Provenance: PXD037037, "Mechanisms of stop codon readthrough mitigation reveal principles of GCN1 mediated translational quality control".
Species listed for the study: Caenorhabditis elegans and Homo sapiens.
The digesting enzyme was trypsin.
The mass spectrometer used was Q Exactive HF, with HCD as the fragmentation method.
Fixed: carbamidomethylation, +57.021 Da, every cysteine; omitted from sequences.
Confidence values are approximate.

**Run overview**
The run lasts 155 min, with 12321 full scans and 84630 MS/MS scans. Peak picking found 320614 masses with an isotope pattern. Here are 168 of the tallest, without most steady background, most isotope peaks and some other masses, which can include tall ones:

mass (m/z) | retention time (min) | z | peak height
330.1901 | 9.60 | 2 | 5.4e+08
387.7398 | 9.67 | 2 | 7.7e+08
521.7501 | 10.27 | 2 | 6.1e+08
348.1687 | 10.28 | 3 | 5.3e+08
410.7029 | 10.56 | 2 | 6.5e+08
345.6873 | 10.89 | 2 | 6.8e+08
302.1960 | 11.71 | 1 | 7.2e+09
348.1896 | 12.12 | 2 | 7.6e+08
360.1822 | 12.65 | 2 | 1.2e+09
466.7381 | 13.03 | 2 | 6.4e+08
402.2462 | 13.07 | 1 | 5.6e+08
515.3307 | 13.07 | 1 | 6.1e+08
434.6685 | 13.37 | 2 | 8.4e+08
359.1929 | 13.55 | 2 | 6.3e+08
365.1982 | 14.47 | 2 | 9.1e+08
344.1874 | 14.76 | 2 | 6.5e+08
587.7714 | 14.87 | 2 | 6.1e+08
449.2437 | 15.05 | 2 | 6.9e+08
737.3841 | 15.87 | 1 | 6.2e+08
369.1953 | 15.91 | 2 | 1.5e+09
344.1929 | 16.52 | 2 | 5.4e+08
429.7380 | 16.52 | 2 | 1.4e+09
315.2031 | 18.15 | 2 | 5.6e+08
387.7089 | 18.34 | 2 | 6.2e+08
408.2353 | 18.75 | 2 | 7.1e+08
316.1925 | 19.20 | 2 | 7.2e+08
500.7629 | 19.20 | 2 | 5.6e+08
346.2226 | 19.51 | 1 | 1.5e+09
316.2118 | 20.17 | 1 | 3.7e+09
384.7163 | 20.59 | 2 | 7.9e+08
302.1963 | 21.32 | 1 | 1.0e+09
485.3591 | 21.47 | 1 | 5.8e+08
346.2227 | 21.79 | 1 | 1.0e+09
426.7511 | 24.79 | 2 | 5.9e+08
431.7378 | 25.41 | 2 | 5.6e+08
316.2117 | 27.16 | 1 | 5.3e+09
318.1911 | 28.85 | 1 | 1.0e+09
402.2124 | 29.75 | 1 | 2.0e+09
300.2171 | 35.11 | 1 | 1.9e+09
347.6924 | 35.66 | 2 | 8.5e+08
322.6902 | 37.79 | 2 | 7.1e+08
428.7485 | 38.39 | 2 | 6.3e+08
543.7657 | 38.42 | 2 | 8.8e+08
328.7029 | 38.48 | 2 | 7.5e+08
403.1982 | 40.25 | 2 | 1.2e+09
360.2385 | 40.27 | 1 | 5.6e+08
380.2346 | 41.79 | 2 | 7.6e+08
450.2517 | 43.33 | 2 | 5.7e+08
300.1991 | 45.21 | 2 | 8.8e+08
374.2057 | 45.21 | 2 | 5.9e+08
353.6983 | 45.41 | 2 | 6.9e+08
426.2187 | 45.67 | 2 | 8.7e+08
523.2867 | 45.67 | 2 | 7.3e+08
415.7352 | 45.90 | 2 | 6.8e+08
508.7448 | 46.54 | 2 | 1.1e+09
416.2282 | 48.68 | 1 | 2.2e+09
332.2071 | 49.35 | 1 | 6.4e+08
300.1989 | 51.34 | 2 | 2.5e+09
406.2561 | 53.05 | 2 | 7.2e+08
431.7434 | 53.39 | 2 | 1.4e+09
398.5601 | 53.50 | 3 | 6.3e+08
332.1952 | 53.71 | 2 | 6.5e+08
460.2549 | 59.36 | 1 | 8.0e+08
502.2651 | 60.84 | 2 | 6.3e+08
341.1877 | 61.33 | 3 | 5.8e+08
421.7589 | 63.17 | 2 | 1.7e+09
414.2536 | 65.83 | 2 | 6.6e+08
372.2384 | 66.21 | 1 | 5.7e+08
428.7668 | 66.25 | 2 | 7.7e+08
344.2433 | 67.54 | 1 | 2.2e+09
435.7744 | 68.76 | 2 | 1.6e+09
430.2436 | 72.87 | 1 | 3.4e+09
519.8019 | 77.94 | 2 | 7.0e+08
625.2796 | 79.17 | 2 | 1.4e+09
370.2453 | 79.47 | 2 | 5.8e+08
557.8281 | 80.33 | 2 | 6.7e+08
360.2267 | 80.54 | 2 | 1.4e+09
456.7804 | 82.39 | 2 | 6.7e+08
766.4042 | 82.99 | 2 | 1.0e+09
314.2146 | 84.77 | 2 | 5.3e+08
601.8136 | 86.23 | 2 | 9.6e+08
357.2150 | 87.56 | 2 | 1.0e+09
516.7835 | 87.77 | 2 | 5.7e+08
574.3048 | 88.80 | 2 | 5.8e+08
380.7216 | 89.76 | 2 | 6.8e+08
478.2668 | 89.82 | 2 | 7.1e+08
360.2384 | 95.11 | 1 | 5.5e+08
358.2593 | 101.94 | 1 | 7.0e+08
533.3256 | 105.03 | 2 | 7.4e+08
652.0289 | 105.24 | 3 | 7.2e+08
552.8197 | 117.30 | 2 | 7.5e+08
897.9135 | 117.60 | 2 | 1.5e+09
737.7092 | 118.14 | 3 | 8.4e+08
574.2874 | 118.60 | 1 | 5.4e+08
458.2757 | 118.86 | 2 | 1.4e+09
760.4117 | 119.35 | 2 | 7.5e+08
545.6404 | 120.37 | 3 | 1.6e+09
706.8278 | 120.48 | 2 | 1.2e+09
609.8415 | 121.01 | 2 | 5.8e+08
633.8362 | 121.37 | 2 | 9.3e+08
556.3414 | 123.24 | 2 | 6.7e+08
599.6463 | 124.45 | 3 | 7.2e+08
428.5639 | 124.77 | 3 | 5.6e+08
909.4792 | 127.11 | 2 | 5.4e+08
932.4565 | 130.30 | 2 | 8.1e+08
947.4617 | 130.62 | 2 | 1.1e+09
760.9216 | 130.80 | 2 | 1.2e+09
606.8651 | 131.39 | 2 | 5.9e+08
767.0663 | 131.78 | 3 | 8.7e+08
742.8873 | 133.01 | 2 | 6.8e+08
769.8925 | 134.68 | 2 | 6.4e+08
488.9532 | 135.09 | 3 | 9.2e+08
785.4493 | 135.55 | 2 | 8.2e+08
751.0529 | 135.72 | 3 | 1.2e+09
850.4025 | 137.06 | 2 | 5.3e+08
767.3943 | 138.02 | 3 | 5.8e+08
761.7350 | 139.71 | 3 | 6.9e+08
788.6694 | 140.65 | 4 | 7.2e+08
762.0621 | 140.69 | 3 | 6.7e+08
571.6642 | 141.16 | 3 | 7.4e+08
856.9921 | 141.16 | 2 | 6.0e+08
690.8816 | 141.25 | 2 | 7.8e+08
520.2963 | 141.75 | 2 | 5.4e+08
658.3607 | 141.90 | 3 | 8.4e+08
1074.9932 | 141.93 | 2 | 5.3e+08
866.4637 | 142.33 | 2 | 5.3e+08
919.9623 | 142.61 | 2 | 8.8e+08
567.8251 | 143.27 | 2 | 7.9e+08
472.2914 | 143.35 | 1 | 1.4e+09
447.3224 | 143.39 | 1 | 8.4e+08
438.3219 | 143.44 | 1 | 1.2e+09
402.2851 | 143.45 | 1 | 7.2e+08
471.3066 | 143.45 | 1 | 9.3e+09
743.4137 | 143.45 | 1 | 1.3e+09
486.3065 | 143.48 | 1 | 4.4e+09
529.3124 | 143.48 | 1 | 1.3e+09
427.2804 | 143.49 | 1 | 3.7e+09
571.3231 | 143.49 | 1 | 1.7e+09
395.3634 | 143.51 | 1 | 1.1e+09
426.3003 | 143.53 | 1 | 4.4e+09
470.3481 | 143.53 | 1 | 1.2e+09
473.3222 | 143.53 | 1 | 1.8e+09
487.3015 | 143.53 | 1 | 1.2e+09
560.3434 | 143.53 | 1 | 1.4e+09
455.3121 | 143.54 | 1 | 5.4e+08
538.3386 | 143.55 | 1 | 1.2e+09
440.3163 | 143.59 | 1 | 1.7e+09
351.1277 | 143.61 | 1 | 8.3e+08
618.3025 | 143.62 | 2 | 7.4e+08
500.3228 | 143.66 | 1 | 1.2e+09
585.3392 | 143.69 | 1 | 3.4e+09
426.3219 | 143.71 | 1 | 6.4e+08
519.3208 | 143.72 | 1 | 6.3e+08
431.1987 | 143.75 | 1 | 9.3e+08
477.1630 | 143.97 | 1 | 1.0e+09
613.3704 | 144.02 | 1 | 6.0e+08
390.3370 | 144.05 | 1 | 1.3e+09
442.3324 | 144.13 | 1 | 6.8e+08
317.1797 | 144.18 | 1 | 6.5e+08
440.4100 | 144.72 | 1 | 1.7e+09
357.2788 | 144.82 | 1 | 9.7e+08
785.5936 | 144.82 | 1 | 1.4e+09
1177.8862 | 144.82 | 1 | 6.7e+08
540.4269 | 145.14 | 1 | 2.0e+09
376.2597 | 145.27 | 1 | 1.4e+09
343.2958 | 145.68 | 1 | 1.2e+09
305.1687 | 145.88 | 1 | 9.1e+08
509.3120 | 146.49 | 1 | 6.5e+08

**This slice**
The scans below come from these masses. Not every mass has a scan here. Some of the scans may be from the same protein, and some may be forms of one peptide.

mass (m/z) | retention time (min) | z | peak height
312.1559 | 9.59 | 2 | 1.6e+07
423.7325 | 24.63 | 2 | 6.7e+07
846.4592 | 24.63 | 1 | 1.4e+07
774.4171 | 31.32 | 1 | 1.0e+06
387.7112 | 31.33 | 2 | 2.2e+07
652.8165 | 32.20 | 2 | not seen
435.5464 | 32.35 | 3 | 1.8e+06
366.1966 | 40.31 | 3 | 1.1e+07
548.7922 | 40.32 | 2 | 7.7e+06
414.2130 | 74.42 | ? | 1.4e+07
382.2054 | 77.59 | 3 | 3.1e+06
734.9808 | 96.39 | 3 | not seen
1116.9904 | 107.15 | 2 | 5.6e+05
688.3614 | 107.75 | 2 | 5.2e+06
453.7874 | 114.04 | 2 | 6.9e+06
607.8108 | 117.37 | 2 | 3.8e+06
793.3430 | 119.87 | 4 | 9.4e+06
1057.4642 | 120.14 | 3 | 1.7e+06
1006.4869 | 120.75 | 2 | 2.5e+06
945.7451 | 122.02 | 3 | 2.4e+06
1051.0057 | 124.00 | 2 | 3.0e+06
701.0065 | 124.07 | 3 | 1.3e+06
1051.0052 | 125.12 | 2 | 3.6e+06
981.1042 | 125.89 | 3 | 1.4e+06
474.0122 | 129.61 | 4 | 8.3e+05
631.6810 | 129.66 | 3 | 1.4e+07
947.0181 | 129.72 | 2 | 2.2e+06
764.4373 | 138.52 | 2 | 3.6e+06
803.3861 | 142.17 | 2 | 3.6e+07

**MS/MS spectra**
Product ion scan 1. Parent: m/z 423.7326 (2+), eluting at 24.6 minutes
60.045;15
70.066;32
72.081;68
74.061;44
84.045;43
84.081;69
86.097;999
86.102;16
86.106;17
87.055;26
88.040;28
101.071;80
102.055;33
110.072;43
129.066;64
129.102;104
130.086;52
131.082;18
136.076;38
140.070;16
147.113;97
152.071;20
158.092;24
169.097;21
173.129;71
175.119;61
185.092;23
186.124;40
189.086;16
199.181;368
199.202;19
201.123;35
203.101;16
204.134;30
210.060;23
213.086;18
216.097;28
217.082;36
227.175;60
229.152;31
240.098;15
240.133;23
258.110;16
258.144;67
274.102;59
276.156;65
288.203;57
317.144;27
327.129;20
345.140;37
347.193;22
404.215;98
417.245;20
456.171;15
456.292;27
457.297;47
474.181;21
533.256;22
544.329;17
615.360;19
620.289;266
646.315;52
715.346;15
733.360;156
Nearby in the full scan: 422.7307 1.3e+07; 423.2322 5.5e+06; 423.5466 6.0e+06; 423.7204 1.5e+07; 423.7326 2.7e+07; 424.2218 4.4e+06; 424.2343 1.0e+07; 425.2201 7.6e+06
What it could be:
1. LLSEGAEK (prob. 98%)
From: Calnexin (cnx-1, P34652)
Interpreted peaks:
* 60.045 = imm S
* 84.045 = imm E-H2O
* 84.081 = imm K-NH3
* 86.097 = imm L/I
* 101.071 = int GA-CO
* 102.055 = imm E
* 129.066 = int GA
* 129.102 = y1-H2O+
* 130.086 = y1-NH3+
* 147.113 = y1+
* 173.129 = int LS-CO
* 189.086 = int SE-CO
* 199.181 = a2+
* 201.123 = int LS
* 217.082 = int SE
* 227.175 = b2+
* 240.098 = int EGA-H2O
* 258.110 = int EGA
* 258.144 = y2-H2O+
* 274.102 = int SEG
* 276.156 = y2+
* 345.140 = int SEGA
* 347.193 = y3+
* 404.215 = y4+
* 533.256 = y5+
* 620.289 = y6+

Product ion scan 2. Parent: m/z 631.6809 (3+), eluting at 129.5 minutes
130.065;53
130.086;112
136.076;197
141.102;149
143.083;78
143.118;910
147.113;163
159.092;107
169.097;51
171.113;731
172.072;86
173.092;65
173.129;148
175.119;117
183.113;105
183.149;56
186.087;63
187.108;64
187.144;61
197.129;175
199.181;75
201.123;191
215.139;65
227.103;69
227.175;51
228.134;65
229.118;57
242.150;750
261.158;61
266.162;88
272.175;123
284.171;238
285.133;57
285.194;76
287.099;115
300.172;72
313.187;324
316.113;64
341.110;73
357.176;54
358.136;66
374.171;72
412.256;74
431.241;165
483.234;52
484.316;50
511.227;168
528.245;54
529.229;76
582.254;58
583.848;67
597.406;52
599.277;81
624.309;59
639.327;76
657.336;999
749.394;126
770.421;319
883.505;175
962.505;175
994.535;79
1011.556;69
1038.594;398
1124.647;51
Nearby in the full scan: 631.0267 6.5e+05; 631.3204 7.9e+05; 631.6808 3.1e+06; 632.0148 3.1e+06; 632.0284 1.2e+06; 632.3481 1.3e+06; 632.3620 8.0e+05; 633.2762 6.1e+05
What it could be:
1. AVAAVANGDLQIIPEFHK (prob. 99%)
From: Valine--tRNA ligase (glp-4, Q9U1Q4)
Interpreted peaks:
* 130.086 = y1-NH3+
* 143.083 = int AA
* 143.118 = a2+
* 147.113 = y1+
* 171.113 = b2+
* 172.072 = int NG
* 186.087 = int AN
* 199.181 = int II-CO
* 201.123 = int DL-CO
* 227.103 = int PE
* 227.175 = int II
* 229.118 = int DL
* 242.150 = b3+
* 266.162 = y2-H2O+
* 284.171 = y2+
* 285.133 = int FH
* 285.194 = a4+
* 287.099 = int NGD
* 313.187 = b4+
* 357.176 = int DLQ
* 358.136 = int ANGD
* 374.171 = int PEF
* 412.256 = b5+
* 431.241 = y3+
* 511.227 = int PEFH
* 639.327 = y5-H2O+
* 657.336 = y5+
* 770.421 = y6+
* 883.505 = y7+
* 994.535 = y8-NH3+
* 1011.556 = y8+
* 1124.647 = y9+

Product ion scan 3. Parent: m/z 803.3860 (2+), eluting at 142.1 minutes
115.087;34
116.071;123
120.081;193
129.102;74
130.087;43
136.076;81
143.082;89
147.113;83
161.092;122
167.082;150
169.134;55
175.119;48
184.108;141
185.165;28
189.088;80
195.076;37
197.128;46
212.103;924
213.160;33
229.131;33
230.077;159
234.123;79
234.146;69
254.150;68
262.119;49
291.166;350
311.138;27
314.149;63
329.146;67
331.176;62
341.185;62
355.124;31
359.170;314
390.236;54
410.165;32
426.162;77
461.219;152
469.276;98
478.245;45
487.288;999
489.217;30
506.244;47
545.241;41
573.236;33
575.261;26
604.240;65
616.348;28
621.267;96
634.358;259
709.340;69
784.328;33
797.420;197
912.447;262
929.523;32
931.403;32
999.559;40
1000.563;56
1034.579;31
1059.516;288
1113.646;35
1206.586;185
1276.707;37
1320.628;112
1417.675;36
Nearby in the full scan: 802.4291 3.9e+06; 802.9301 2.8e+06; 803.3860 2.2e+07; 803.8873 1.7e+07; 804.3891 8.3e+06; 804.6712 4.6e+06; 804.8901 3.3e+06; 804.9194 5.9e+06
What it could be:
1. STPNFFDYFPVGSK (prob. 99%)
From: Calnexin (cnx-1, P34652)
Interpreted peaks:
* 120.081 = imm F
* 129.102 = y1-H2O+
* 130.087 = y1-NH3+
* 136.076 = imm Y
* 147.113 = y1+
* 161.092 = a2+
* 169.134 = int PV-CO
* 184.108 = int PN-CO
* 189.088 = b2+
* 197.128 = int PV
* 212.103 = int PN
* 234.123 = int NF-CO
* 234.146 = y2+
* 254.150 = int PVG
* 262.119 = int NF
* 291.166 = y3+
* 311.138 = int YF
* 341.185 = int PVGS
* 359.170 = int PNF
* 390.236 = y4+
* 469.276 = y5-H2O+
* 487.288 = y5+
* 506.244 = int PNFF
* 573.236 = int FFDY
* 616.348 = y6-H2O+
* 621.267 = int PNFFD
* 634.358 = y6+
* 709.340 = y12++
* 784.328 = int PNFFDY
* 797.420 = y7+
* 912.447 = y8+
* 1059.516 = y9+
* 1206.586 = y10+
* 1320.628 = y11+
* 1417.675 = y12+

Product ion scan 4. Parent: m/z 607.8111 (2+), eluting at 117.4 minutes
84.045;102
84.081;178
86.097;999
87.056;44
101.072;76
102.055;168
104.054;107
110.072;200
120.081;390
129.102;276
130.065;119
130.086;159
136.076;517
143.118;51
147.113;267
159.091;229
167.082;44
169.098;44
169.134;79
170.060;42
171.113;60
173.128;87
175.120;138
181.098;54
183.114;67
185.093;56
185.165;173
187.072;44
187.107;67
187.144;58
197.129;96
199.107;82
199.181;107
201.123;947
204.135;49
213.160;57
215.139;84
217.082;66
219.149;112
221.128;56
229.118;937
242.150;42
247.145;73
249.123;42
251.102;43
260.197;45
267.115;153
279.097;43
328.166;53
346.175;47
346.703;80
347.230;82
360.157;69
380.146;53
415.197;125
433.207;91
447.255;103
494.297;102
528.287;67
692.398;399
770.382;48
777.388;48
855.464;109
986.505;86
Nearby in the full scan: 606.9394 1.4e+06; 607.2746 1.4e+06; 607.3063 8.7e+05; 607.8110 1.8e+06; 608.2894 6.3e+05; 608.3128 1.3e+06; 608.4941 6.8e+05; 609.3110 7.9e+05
What it could be:
1. VEMYPTFSIK (prob. 99%)
From: Acetylcholine receptor-like protein cup-4 (cup-4, P34271)
Interpreted peaks:
* 84.045 = imm E-H2O
* 84.081 = imm K-NH3
* 86.097 = imm L/I
* 102.055 = imm E
* 104.054 = imm M
* 120.081 = imm F
* 129.102 = y1-H2O+
* 130.086 = y1-NH3+
* 136.076 = imm Y
* 147.113 = y1+
* 171.113 = int PT-CO
* 181.098 = int PT-H2O
* 199.107 = int PT
* 201.123 = a2+
* 221.128 = int TF-CO
* 229.118 = b2+
* 249.123 = int TF
* 260.197 = y2+
* 328.166 = int PTF-H2O
* 346.175 = int PTF
* 346.703 = y6++
* 347.230 = y3+
* 360.157 = b3+
* 433.207 = int PTFS
* 494.297 = y4+
* 692.398 = y6+
* 855.464 = y7+
* 986.505 = y8+

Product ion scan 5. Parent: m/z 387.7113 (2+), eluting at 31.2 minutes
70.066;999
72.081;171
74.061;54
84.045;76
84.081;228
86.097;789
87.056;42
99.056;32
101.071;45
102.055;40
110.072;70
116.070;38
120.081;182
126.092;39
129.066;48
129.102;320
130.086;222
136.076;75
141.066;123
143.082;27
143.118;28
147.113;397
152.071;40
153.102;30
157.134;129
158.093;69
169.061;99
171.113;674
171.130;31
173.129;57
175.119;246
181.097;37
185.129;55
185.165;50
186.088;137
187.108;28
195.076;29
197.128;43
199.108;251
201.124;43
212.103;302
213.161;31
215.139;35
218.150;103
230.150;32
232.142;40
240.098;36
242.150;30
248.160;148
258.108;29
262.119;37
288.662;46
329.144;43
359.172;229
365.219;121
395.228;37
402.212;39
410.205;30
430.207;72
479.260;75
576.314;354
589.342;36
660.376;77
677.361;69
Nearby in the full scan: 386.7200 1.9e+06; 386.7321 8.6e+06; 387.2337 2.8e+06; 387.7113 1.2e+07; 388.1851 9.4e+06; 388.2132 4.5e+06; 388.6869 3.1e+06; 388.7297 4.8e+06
What it could be:
1. PTPNFAK (prob. 99%)
From: Calnexin (cnx-1, P34652)
Interpreted peaks:
* 70.066 = imm P
* 74.061 = imm T
* 84.081 = imm K-NH3
* 87.056 = imm N
* 120.081 = imm F
* 129.102 = y1-H2O+
* 130.086 = y1-NH3+
* 147.113 = y1+
* 171.113 = a2+
* 181.097 = b2-H2O+
* 199.108 = b2+
* 201.124 = y2-NH3+
* 212.103 = int PN
* 218.150 = y2+
* 262.119 = int NF
* 288.662 = y5++
* 359.172 = int PNF
* 365.219 = y3+
* 410.205 = b4+
* 430.207 = int PNFA
* 479.260 = y4+
* 576.314 = y5+
* 677.361 = y6+

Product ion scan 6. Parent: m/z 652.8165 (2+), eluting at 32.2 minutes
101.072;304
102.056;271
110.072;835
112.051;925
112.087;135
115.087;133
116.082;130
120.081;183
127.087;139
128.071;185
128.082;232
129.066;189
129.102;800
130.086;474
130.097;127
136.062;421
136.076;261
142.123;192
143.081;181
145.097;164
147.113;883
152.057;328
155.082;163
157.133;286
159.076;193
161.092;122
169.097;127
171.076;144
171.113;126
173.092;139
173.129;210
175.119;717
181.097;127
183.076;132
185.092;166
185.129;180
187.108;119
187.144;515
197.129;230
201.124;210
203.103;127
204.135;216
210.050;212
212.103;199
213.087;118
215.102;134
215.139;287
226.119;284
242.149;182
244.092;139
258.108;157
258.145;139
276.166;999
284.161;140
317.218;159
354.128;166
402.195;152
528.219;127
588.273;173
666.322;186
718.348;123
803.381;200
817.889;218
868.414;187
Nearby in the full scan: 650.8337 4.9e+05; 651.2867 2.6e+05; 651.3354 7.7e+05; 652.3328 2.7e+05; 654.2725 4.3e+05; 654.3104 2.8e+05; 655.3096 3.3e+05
What it could be:
1. LTSAEHFQDTR (prob. 99%)
From: NADPH-dependent diflavin oxidoreductase 1 (fre-1, M1ZMI3)
Interpreted peaks:
* 101.072 = imm Q
* 102.056 = imm E
* 110.072 = imm H
* 112.087 = imm R-NH3
* 120.081 = imm F
* 175.119 = y1+
* 187.144 = a2+
* 197.129 = b2-H2O+
* 215.139 = b2+
* 276.166 = y2+
* 284.161 = b3-H2O+
* 402.195 = y6++
* 528.219 = int HFQD
* 666.322 = y5+
* 803.381 = y6+

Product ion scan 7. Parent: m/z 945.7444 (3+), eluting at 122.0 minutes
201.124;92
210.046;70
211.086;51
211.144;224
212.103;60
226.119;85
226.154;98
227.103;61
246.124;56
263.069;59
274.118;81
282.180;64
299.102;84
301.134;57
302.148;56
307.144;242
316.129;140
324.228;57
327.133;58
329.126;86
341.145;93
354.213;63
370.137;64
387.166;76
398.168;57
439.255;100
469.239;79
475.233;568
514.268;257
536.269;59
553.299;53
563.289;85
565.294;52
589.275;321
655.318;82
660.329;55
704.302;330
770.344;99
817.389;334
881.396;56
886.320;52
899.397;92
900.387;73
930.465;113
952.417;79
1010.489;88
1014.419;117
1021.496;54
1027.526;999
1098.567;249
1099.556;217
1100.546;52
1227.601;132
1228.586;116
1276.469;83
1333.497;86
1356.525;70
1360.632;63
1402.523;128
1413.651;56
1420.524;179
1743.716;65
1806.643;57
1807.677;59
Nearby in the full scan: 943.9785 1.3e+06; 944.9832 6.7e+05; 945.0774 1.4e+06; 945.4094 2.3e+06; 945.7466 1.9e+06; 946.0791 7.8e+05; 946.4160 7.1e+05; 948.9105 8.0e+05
What it could be:
1. KPQDWDEDM[Oxidation]DGSWEAPLIDNPACK via the M+2 peak (prob. 99%)
From: Calnexin (cnx-1, P34652)
Interpreted peaks:
* 211.144 = int PL
* 212.103 = int NP
* 226.119 = b4-H2O++
* 226.154 = b2+
* 246.124 = int SW-CO
* 263.069 = int DM[Oxidation]
* 274.118 = int SW
* 282.180 = int APL
* 307.144 = y2+
* 316.129 = int WE
* 324.228 = int PLI
* 329.126 = int PAC
* 341.145 = int PQD
* 354.213 = b3+
* 387.166 = int WEA
* 398.168 = int DNPA
* 439.255 = int PLID
* 469.239 = b4+
* 475.233 = y4+
* 514.268 = y9++
* 553.299 = int PLIDN
* 589.275 = y5+
* 655.318 = b5+
* 704.302 = y6+
* 770.344 = b6+
* 817.389 = y7+
* 899.397 = b7+
* 930.465 = y8+
* 1010.489 = y9-NH3+
* 1014.419 = b8+
* 1027.526 = y9+
* 1098.567 = y10+
* 1227.601 = y11+
* 1276.469 = b10+
* 1333.497 = b11+
* 1356.525 = b12-CH4SO+
* 1402.523 = b12-H2O+
* 1420.524 = b12+

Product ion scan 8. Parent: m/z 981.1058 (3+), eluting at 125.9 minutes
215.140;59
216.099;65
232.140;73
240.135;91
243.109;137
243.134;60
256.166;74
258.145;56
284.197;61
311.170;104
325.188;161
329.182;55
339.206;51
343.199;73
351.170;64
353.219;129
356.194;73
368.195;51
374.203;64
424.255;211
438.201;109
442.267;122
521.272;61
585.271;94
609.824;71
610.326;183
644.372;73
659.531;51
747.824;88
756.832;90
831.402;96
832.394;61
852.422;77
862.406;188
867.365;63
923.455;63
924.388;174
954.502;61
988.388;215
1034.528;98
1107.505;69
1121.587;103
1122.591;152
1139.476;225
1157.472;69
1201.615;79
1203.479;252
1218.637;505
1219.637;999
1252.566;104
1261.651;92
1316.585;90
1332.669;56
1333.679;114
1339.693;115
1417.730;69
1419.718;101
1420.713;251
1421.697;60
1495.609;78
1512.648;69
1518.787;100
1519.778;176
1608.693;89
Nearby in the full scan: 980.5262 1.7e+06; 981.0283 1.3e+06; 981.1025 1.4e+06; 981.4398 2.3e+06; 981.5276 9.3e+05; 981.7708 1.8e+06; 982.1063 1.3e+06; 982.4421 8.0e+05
What it could be:
1. QNLPFHNCITDDGLISQGCGEFSGM[Oxidation]K (prob. 90%)
From: Valine--tRNA ligase (glp-4, Q9U1Q4)
Interpreted peaks:
* 243.109 = b2+
* 284.197 = int GLI
* 311.170 = int ISQ-H2O
* 325.188 = int NLP
* 329.182 = int ISQ
* 351.170 = y3+
* 356.194 = b3+
* 374.203 = y4-CH4SO+
* 438.201 = y4+
* 521.272 = y5-CH4SO+
* 585.271 = y5+
* 747.824 = b13-H2O++
* 756.832 = b13++
* 867.365 = y8-CH4SO+
* 924.388 = y9-CH4SO+
* 988.388 = y9+
* 1107.505 = b9-NH3+
* 1139.476 = y11-CH4SO+
* 1203.479 = y11+
* 1252.566 = b22++
* 1512.648 = b13+
Likely interfering peptide: ALASVVSNPPATTTFDQLK, 2+, precursor 980.53. Ions: b3+ 256.166, b4+ 343.199, b5+ 442.267, y10+ 1121.587, y11+ 1218.637, y13+ 1419.718, y14+ 1518.787

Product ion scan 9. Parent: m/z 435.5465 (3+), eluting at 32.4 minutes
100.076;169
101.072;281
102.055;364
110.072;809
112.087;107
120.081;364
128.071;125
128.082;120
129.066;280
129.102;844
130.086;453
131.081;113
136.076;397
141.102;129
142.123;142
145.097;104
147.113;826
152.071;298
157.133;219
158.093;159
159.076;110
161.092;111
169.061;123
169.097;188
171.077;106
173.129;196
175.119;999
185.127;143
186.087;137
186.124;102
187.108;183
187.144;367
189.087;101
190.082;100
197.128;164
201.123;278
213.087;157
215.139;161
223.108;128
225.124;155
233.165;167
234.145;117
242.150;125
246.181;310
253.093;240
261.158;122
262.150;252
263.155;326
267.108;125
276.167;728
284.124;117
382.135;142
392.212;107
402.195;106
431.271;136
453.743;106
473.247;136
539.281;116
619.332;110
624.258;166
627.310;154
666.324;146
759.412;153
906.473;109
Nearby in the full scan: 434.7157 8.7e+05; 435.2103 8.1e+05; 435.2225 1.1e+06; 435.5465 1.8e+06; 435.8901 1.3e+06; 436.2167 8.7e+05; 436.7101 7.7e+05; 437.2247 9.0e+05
The same neutral mass as scan 6, at another charge and at about the same time. Recurring here: scan 6's b2+, y1+, y2+, y5+ and y6++.
What it could be:
1. LTSAEHFQDTR (prob. 99%)
From: NADPH-dependent diflavin oxidoreductase 1 (fre-1, M1ZMI3)
Interpreted peaks:
* 101.072 = imm Q
* 102.055 = imm E
* 110.072 = imm H
* 112.087 = imm R-NH3
* 120.081 = imm F
* 158.093 = y1-NH3+
* 175.119 = y1+
* 187.144 = a2+
* 197.128 = b2-H2O+
* 215.139 = b2+
* 276.167 = y2+
* 402.195 = y6++
* 666.324 = y5+

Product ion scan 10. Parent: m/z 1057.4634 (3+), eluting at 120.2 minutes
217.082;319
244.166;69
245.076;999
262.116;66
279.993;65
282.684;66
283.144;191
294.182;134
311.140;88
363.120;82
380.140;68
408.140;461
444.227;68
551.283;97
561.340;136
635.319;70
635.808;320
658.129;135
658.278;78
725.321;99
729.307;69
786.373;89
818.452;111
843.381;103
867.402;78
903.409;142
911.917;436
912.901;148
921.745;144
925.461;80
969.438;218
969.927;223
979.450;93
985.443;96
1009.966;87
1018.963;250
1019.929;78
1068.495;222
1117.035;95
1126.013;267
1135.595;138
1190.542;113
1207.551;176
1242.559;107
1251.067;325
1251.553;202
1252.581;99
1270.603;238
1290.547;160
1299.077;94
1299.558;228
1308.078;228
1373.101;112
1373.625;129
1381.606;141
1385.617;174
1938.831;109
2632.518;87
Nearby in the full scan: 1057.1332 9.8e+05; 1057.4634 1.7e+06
What it could be:
1. DEYFNSYDVVDHNSVDERFGTEEQFK via the M+1 peak (prob. 99%)
From: alpha-glucosidase (atgp-1, Q9XVU3)
Interpreted peaks:
* 217.082 = a2+
* 245.076 = b2+
* 262.116 = int FN
* 283.144 = int YF-CO
* 294.182 = y2+
* 311.140 = int YF
* 380.140 = a3+
* 408.140 = b3+
* 551.283 = y4+
* 635.808 = y10++
* 786.373 = y13++
* 843.381 = y14++
* 903.409 = y15-NH3++
* 911.917 = y15++
* 969.438 = y16++
* 985.443 = y8+
* 1009.966 = y17-H2O++
* 1018.963 = y17++
* 1068.495 = y18++
* 1126.013 = y19++
* 1207.551 = y20++
* 1242.559 = y21-NH3++
* 1251.067 = y21++
* 1252.581 = y10-H2O+
* 1270.603 = y10+
* 1299.077 = y22-H2O++
* 1299.558 = y22-NH3++
* 1308.078 = y22++
* 1373.101 = y23-NH3++
* 1381.606 = y23++
* 1385.617 = y11+

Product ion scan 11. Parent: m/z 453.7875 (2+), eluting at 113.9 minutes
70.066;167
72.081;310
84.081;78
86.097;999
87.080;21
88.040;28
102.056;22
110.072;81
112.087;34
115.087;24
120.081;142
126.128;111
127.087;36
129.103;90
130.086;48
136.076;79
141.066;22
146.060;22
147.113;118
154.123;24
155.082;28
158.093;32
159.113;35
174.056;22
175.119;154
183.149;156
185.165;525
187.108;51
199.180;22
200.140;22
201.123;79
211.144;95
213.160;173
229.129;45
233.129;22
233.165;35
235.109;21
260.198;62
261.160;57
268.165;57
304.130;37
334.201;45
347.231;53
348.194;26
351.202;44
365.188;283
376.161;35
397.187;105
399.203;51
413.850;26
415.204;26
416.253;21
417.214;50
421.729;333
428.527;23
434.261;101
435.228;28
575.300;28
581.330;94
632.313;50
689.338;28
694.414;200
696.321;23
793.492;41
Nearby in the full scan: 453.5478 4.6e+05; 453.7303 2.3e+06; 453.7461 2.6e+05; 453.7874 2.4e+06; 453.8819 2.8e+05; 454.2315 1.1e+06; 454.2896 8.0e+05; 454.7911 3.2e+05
What it could be:
1. IVLFSSLK (prob. 98%)
From: alpha-glucosidase (atgp-1, Q9XVU3)
Interpreted peaks:
* 72.081 = imm V
* 84.081 = imm K-NH3
* 86.097 = imm L/I
* 120.081 = imm F
* 129.103 = y1-H2O+
* 130.086 = y1-NH3+
* 147.113 = y1+
* 185.165 = a2+
* 201.123 = int SL
* 213.160 = b2+
* 233.165 = int LF-CO
* 235.109 = int FS
* 260.198 = y2+
* 261.160 = int LF
* 347.231 = y3+
* 348.194 = int LFS
* 416.253 = y4-H2O+
* 434.261 = y4+
* 581.330 = y5+
* 694.414 = y6+

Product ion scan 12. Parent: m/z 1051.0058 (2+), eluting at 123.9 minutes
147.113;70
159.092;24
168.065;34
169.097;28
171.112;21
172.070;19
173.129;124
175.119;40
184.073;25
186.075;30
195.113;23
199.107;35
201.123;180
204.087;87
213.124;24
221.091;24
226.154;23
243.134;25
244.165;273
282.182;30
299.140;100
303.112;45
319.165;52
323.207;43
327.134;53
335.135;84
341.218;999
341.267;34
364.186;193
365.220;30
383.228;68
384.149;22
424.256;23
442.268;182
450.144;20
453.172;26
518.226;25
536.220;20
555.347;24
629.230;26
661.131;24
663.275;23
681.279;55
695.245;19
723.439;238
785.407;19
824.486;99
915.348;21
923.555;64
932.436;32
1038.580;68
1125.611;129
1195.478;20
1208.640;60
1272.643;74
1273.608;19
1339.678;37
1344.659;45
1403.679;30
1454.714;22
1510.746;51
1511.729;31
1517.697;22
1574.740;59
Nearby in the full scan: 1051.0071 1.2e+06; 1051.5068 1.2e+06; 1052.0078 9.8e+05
What it could be:
1. SLYYGNMM[Oxidation]SDVTPALTPPK (prob. 95%)
From: Calnexin (cnx-1, P34652)
Interpreted peaks:
* 147.113 = y1+
* 169.097 = int PA
* 171.112 = int TP-CO
* 172.070 = int GN
* 173.129 = a2+
* 195.113 = int PP
* 199.107 = int TP
* 201.123 = b2+
* 221.091 = int YG
* 226.154 = y2-H2O+
* 244.165 = y2+
* 282.182 = int PAL
* 299.140 = int YY-CO
* 303.112 = int GNM
* 323.207 = y3-H2O+
* 327.134 = int YY
* 335.135 = int YGN
* 341.218 = y3+
* 364.186 = b3+
* 383.228 = int TPAL
* 424.256 = y4-H2O+
* 442.268 = y4+
* 450.144 = int GNMM[Oxidation]
* 555.347 = y5+
* 681.279 = b6-NH3+
* 723.439 = y7+
* 824.486 = y8+
* 923.555 = y9+
* 1038.580 = y10+
* 1125.611 = y11+
* 1272.643 = y12+
* 1403.679 = y13+
* 1510.746 = y15-CH4SO+
* 1574.740 = y15+

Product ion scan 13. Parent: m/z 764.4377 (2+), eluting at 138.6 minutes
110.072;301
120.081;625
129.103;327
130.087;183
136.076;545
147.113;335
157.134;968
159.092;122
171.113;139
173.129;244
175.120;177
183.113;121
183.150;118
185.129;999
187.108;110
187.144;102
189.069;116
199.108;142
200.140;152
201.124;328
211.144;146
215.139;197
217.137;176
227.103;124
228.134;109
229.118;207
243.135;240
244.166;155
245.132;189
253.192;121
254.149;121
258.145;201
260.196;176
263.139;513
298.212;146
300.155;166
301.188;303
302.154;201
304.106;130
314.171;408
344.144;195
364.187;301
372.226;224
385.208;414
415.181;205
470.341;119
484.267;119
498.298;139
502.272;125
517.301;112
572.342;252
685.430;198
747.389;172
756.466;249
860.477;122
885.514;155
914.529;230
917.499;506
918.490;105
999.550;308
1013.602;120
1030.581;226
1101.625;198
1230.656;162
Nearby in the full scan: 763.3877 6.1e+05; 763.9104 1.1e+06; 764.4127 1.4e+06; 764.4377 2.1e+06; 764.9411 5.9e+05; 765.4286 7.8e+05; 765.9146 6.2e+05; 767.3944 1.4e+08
What it could be:
1. IAIEALGLTEEQLK (prob. 99%)
From: NADPH-dependent diflavin oxidoreductase 1 (fre-1, M1ZMI3)
Interpreted peaks:
* 129.103 = y1-H2O+
* 130.087 = y1-NH3+
* 147.113 = y1+
* 157.134 = a2+
* 185.129 = b2+
* 260.196 = y2+
* 298.212 = b3+
* 314.171 = int AIE
* 385.208 = int AIEA
* 498.298 = b5+
* 517.301 = y4+
* 747.389 = y6+
* 860.477 = y7+
* 917.499 = y8+
* 1030.581 = y9+
* 1101.625 = y10+
* 1230.656 = y11+
Likely interfering peptide: ALDDLNEALSLAGPK, 2+, precursor 763.91. Ions: y2+ 244.166, b3+ 300.155, y3+ 301.188, y4+ 372.226, b4+ 415.181, y6+ 572.342, y7+ 685.430, y8+ 756.466, y10+ 999.550

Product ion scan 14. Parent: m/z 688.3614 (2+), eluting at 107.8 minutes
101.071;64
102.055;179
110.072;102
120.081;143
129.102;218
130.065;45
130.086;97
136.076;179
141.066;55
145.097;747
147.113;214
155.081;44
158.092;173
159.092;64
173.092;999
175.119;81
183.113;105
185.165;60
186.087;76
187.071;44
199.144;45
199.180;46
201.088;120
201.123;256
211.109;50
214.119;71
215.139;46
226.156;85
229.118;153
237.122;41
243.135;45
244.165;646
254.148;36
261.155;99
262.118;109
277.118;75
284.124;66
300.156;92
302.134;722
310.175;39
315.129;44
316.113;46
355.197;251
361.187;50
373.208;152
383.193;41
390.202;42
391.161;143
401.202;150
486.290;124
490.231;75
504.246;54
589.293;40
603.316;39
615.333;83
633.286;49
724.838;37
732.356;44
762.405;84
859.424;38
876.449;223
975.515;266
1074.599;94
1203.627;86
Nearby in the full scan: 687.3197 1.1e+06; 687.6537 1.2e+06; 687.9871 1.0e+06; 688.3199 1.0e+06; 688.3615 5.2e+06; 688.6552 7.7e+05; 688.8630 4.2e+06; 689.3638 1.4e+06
What it could be:
1. TAEVVNFELEPK (prob. 99%)
From: alpha-glucosidase (atgp-1, Q9XVU3)
Interpreted peaks:
* 102.055 = imm E
* 120.081 = imm F
* 129.102 = y1-H2O+
* 130.086 = y1-NH3+
* 145.097 = a2+
* 147.113 = y1+
* 155.081 = b2-H2O+
* 173.092 = b2+
* 199.144 = int VV
* 201.088 = int AE
* 201.123 = int EV-CO
* 211.109 = int EV-H2O
* 214.119 = int VN
* 215.139 = int EL-CO
* 226.156 = y2-H2O+
* 229.118 = int EV
* 243.135 = int EL
* 244.165 = y2+
* 262.118 = int NF
* 277.118 = int FE
* 284.124 = b3-H2O+
* 300.156 = int AEV
* 302.134 = b3+
* 355.197 = y3-H2O+
* 361.187 = int VNF
* 373.208 = y3+
* 383.193 = b4-H2O+
* 390.202 = int FEL
* 391.161 = int NFE
* 401.202 = b4+
* 486.290 = y4+
* 490.231 = int VNFE
* 504.246 = int NFEL
* 615.333 = y5+
* 762.405 = y6+
* 859.424 = y7-NH3+
* 876.449 = y7+
* 975.515 = y8+
* 1203.627 = y10+

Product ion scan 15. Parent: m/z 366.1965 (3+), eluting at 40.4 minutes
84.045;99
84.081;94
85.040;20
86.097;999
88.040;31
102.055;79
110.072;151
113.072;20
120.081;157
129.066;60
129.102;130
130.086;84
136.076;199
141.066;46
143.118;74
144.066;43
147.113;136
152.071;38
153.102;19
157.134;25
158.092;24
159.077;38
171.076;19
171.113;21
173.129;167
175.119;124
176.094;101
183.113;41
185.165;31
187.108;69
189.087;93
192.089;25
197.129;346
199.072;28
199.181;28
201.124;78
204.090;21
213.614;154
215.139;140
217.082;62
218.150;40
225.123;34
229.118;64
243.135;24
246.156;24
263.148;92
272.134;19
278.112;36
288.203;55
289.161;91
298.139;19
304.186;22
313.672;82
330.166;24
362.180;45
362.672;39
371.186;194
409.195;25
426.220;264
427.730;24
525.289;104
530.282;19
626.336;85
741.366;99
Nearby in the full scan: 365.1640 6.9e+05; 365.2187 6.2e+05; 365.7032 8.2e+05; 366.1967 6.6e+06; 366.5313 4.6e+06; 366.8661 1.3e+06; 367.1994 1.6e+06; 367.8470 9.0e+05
What it could be:
1. ELIDTVHNR (prob. 99%)
From: alpha-glucosidase (atgp-1, Q9XVU3)
Interpreted peaks:
* 84.045 = imm E-H2O
* 86.097 = imm L/I
* 88.040 = imm D
* 102.055 = a1+
* 110.072 = imm H
* 158.092 = y1-NH3+
* 173.129 = int TV-CO
* 175.119 = y1+
* 183.113 = int TV-H2O
* 189.087 = int DT-CO
* 199.072 = int DT-H2O
* 201.124 = int TV
* 213.614 = y3++
* 215.139 = a2+
* 217.082 = int DT
* 225.123 = b2-H2O+
* 229.118 = int ID
* 243.135 = b2+
* 263.148 = y4++
* 272.134 = y2-NH3+
* 289.161 = y2+
* 313.672 = y5++
* 330.166 = int IDT
* 362.180 = y6-H2O++
* 362.672 = y6-NH3++
* 371.186 = y6++
* 409.195 = y3-NH3+
* 426.220 = y3+
* 427.730 = y7++
* 525.289 = y4+
* 626.336 = y5+
* 741.366 = y6+

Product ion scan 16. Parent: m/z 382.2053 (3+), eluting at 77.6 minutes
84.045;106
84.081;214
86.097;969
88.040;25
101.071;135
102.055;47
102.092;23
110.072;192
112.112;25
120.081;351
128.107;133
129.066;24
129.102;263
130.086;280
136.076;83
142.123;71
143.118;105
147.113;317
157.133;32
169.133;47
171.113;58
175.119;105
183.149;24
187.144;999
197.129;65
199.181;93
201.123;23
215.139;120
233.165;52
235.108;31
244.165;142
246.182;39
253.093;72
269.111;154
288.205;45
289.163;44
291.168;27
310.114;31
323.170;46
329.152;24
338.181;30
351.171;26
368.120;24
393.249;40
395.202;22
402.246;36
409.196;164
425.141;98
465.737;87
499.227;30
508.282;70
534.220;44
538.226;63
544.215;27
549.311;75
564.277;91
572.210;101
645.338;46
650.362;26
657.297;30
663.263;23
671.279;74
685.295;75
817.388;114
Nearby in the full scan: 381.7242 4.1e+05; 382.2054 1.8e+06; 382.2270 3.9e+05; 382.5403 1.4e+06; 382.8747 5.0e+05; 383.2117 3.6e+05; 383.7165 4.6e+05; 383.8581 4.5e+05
What it could be:
1. TLLGDHDFVK (prob. 99%)
From: Gamma-glutamyltranspeptidase 1 (CELE_T03D8.6, B5BM47)
Interpreted peaks:
* 84.081 = imm K-NH3
* 86.097 = imm L/I
* 88.040 = imm D
* 110.072 = imm H
* 120.081 = imm F
* 129.102 = y1-H2O+
* 130.086 = y1-NH3+
* 143.118 = int LG-CO
* 147.113 = y1+
* 171.113 = int LG
* 187.144 = a2+
* 197.129 = y3++
* 215.139 = b2+
* 246.182 = y2+
* 253.093 = int DH
* 310.114 = int GDH
* 323.170 = y5++
* 368.120 = int DHD
* 393.249 = y3+
* 409.196 = y7++
* 425.141 = int GDHD
* 465.737 = y8++
* 499.227 = int HDFV
* 508.282 = y4+
* 645.338 = y5+
* 817.388 = y7+

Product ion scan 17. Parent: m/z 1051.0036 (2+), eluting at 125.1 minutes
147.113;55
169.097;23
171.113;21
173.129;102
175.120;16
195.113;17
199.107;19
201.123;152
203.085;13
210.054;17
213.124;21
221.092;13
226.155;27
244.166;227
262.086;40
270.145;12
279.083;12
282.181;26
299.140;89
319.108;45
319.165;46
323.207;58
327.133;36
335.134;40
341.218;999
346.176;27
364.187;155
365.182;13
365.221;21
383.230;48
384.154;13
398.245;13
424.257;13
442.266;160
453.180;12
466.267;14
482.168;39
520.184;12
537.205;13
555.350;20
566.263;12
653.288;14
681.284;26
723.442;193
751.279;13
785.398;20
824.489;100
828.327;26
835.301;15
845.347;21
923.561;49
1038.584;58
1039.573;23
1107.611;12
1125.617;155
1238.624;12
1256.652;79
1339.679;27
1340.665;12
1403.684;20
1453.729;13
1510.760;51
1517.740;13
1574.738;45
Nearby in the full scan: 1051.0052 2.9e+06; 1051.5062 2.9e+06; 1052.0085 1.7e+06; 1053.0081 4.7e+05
Same precursor as scan 12. A modification may sit on another residue here, which would move the fragments between the two sites. Shared peaks include scan 12's y4+, y5+, y7+, y8+, y9+, y10+, y11+ and y13+.
What it could be:
1. SLYYGNM[Oxidation]MSDVTPALTPPK (prob. 99%)
From: Calnexin (cnx-1, P34652)
Interpreted peaks:
* 147.113 = y1+
* 169.097 = int PA
* 171.113 = int TP-CO
* 173.129 = a2+
* 195.113 = int PP
* 199.107 = int TP
* 201.123 = b2+
* 221.092 = int YG
* 226.155 = y2-H2O+
* 244.166 = y2+
* 262.086 = int NM[Oxidation]
* 270.145 = int TPA
* 279.083 = int M[Oxidation]M
* 282.181 = int PAL
* 299.140 = int YY-CO
* 319.108 = int GNM[Oxidation]
* 323.207 = y3-H2O+
* 327.133 = int YY
* 335.134 = int YGN
* 341.218 = y3+
* 346.176 = b3-H2O+
* 364.187 = b3+
* 383.230 = int TPAL
* 384.154 = int YYG
* 424.257 = y4-H2O+
* 442.266 = y4+
* 482.168 = int YGNM[Oxidation]
* 555.350 = y5+
* 566.263 = b5-H2O+
* 681.284 = b6-NH3+
* 723.442 = y7+
* 824.489 = y8+
* 828.327 = b7-NH3+
* 845.347 = b7+
* 923.561 = y9+
* 1038.584 = y10+
* 1107.611 = y11-H2O+
* 1125.617 = y11+
* 1256.652 = y12+
* 1403.684 = y13+
* 1453.729 = y14-CH4SO+
* 1510.760 = y15-CH4SO+
* 1517.740 = y14+

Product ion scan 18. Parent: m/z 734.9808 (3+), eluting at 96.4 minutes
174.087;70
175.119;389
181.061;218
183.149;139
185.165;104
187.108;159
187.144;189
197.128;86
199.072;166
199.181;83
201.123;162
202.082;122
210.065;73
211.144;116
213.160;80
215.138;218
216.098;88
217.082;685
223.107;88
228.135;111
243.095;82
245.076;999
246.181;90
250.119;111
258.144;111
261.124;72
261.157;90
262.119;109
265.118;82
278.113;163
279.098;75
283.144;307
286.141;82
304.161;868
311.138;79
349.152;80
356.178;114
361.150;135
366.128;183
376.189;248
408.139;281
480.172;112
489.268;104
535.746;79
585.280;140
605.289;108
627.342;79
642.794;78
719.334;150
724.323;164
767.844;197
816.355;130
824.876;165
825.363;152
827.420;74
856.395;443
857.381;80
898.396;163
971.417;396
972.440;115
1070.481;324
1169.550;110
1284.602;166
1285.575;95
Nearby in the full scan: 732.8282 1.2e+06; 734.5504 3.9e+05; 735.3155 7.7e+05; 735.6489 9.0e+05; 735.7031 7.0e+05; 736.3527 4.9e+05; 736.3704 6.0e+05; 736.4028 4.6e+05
What it could be:
1. DEYFNSYDVVDHNSVDER (prob. 99%)
From: alpha-glucosidase (atgp-1, Q9XVU3)
Interpreted peaks:
* 174.087 = int NS-CO
* 175.119 = y1+
* 187.108 = int SV
* 202.082 = int NS
* 217.082 = a2+
* 245.076 = b2+
* 262.119 = int FN
* 279.098 = int YD
* 283.144 = int YF-CO
* 304.161 = y2+
* 311.138 = int YF
* 349.152 = int FNS
* 366.128 = int SYD
* 408.139 = b3+
* 480.172 = int NSYD
* 535.746 = y9++
* 585.280 = y10++
* 605.289 = y5+
* 642.794 = y11++
* 719.334 = y6+
* 724.323 = y12++
* 767.844 = y13++
* 816.355 = y14-NH3++
* 856.395 = y7+
* 898.396 = y15++
* 971.417 = y8+
* 1070.481 = y9+
* 1169.550 = y10+

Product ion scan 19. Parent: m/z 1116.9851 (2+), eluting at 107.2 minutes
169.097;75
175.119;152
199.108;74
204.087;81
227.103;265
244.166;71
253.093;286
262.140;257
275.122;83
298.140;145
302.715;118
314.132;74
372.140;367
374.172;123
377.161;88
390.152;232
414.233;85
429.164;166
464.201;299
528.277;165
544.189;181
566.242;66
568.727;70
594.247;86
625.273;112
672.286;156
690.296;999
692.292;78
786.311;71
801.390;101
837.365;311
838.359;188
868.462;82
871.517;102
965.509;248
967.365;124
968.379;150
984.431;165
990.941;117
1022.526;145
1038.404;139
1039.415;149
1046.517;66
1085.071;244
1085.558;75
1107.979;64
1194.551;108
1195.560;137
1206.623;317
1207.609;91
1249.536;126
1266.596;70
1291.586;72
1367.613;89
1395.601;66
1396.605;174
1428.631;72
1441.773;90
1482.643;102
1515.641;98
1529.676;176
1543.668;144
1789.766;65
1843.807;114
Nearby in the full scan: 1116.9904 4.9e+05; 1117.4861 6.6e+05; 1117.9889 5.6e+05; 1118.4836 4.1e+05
What it could be: unknown

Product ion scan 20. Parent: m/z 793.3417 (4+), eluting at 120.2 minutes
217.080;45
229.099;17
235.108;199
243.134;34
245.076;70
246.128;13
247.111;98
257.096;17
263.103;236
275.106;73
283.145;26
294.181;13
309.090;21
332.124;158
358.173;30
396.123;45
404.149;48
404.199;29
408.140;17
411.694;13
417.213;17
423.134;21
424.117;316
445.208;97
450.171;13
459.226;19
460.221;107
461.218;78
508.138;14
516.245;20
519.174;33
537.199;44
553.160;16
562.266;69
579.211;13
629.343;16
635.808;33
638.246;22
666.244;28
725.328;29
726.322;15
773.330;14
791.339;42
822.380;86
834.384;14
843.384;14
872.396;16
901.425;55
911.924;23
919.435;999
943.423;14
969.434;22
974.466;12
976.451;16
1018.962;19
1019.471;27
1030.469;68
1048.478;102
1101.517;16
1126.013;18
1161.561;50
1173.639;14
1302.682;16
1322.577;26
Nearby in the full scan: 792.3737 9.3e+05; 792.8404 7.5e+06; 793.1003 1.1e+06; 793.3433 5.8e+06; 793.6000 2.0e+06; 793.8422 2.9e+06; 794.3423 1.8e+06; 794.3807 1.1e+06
What it could be:
1. DEYFN[Deamidated]SYDVVDHNSVDERFGTEEQFK (prob. 80%)
2. DEYFNSYDVVDHNSVDERFGTEEQFK via the M+1 peak (prob. 10%)
Deamidation and a 13C precursor both add about 1 Da.
From: alpha-glucosidase (atgp-1, Q9XVU3)
Interpreted peaks, taking the likeliest candidate:
* 217.080 = a2+
* 245.076 = b2+
* 294.181 = y2+
* 408.140 = b3+
* 537.199 = b4-H2O+
* 635.808 = y10++
* 834.384 = y21+++
* 843.384 = y14++
* 911.924 = y15++
* 969.434 = y16++
* 1018.962 = y17++
* 1019.471 = y17++ 13C
* 1126.013 = y19++

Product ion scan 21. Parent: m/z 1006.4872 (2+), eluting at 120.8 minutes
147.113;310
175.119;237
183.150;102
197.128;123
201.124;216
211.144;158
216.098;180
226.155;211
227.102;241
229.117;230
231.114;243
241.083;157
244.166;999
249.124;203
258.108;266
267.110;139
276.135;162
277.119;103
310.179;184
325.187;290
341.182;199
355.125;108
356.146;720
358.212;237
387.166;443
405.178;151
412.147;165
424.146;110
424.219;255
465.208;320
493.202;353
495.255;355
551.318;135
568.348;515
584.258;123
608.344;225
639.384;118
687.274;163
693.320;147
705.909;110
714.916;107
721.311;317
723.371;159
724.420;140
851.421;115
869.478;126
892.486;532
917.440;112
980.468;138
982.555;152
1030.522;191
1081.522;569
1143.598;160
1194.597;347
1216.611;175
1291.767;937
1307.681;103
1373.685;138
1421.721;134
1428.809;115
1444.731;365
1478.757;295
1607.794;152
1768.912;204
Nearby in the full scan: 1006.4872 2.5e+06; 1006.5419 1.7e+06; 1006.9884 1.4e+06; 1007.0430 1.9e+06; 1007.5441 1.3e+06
What it could be:
1. EFQEGGGLITEQDLANYK (prob. 99%)
From: Gamma-glutamyltranspeptidase 1 (CELE_T03D8.6, B5BM47)
Interpreted peaks:
* 147.113 = y1+
* 249.124 = a2+
* 277.119 = b2+
* 310.179 = y2+
* 387.166 = b3-H2O+
* 405.178 = b3+
* 424.219 = y3+
* 495.255 = y4+
* 608.344 = y5+
* 687.274 = b7-H2O+
* 723.371 = y6+
* 851.421 = y7+
* 980.468 = y8+
* 1081.522 = y9+
* 1194.597 = y10+
* 1307.681 = y11+
* 1421.721 = y13+
* 1478.757 = y14+
* 1607.794 = y15+

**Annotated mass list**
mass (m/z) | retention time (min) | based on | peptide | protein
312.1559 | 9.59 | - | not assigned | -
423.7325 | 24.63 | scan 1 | LLSEGAEK | cnx-1
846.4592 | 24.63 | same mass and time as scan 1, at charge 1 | LLSEGAEK | cnx-1
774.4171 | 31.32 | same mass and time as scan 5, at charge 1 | PTPNFAK | cnx-1
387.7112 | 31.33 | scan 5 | PTPNFAK | cnx-1
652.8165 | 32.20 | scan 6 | LTSAEHFQDTR | fre-1
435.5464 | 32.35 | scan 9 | LTSAEHFQDTR | fre-1
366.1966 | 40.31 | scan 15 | ELIDTVHNR | atgp-1
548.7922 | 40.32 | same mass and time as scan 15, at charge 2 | ELIDTVHNR | atgp-1
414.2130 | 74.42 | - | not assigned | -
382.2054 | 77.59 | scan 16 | TLLGDHDFVK | Gamma-glutamyltranspeptidase 1 (B5BM47)
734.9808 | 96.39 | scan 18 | DEYFNSYDVVDHNSVDER | atgp-1
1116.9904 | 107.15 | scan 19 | not assigned | -
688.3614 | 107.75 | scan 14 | TAEVVNFELEPK | atgp-1
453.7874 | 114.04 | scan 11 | IVLFSSLK | atgp-1
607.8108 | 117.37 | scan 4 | VEMYPTFSIK | cup-4
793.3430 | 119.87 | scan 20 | DEYFN[Deamidated]SYDVVDHNSVDERFGTEEQFK (uncertain) | atgp-1
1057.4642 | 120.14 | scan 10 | DEYFNSYDVVDHNSVDERFGTEEQFK via the M+1 peak | atgp-1
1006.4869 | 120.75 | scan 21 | EFQEGGGLITEQDLANYK | Gamma-glutamyltranspeptidase 1 (B5BM47)
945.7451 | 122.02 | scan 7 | KPQDWDEDM[Oxidation]DGSWEAPLIDNPACK via the M+2 peak | cnx-1
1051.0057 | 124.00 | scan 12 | SLYYGNMM[Oxidation]SDVTPALTPPK | cnx-1
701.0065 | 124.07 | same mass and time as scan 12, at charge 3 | SLYYGNMM[Oxidation]SDVTPALTPPK | cnx-1
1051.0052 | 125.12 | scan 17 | SLYYGNM[Oxidation]MSDVTPALTPPK | cnx-1
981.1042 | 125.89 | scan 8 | QNLPFHNCITDDGLISQGCGEFSGM[Oxidation]K | glp-4
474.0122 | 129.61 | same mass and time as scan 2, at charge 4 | AVAAVANGDLQIIPEFHK | glp-4
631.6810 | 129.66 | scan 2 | AVAAVANGDLQIIPEFHK | glp-4
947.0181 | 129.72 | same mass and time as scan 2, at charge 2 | AVAAVANGDLQIIPEFHK | glp-4
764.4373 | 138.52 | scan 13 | IAIEALGLTEEQLK | fre-1
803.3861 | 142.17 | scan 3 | STPNFFDYFPVGSK | cnx-1

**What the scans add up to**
- Scans 1, 3, 5, 7, 12 and 17: 5 peptides of Calnexin (cnx-1, P34652). These scans cover residues 57-70, 159-166, 248-266, 330-353 and 507-513 of its 619 residues.
- Scans 2 and 8: 2 peptides of Valine--tRNA ligase (glp-4, Q9U1Q4). These scans cover residues 389-414 and 471-488 of its 1050 residues.
- Scans 6, 9 and 13: 2 peptides of NADPH-dependent diflavin oxidoreductase 1 (fre-1, M1ZMI3). These scans cover residues 217-227 and 262-275 of its 588 residues.
- Scans 10, 11, 14, 15, 18 and 20: 5 peptides of alpha-glucosidase (atgp-1, Q9XVU3). These scans cover residues 29-40, 152-186 and 324-331 of its 613 residues.
- Scans 16 and 21: 2 peptides of Gamma-glutamyltranspeptidase 1 (CELE_T03D8.6, B5BM47). These scans cover residues 308-325 and 397-406 of its 643 residues.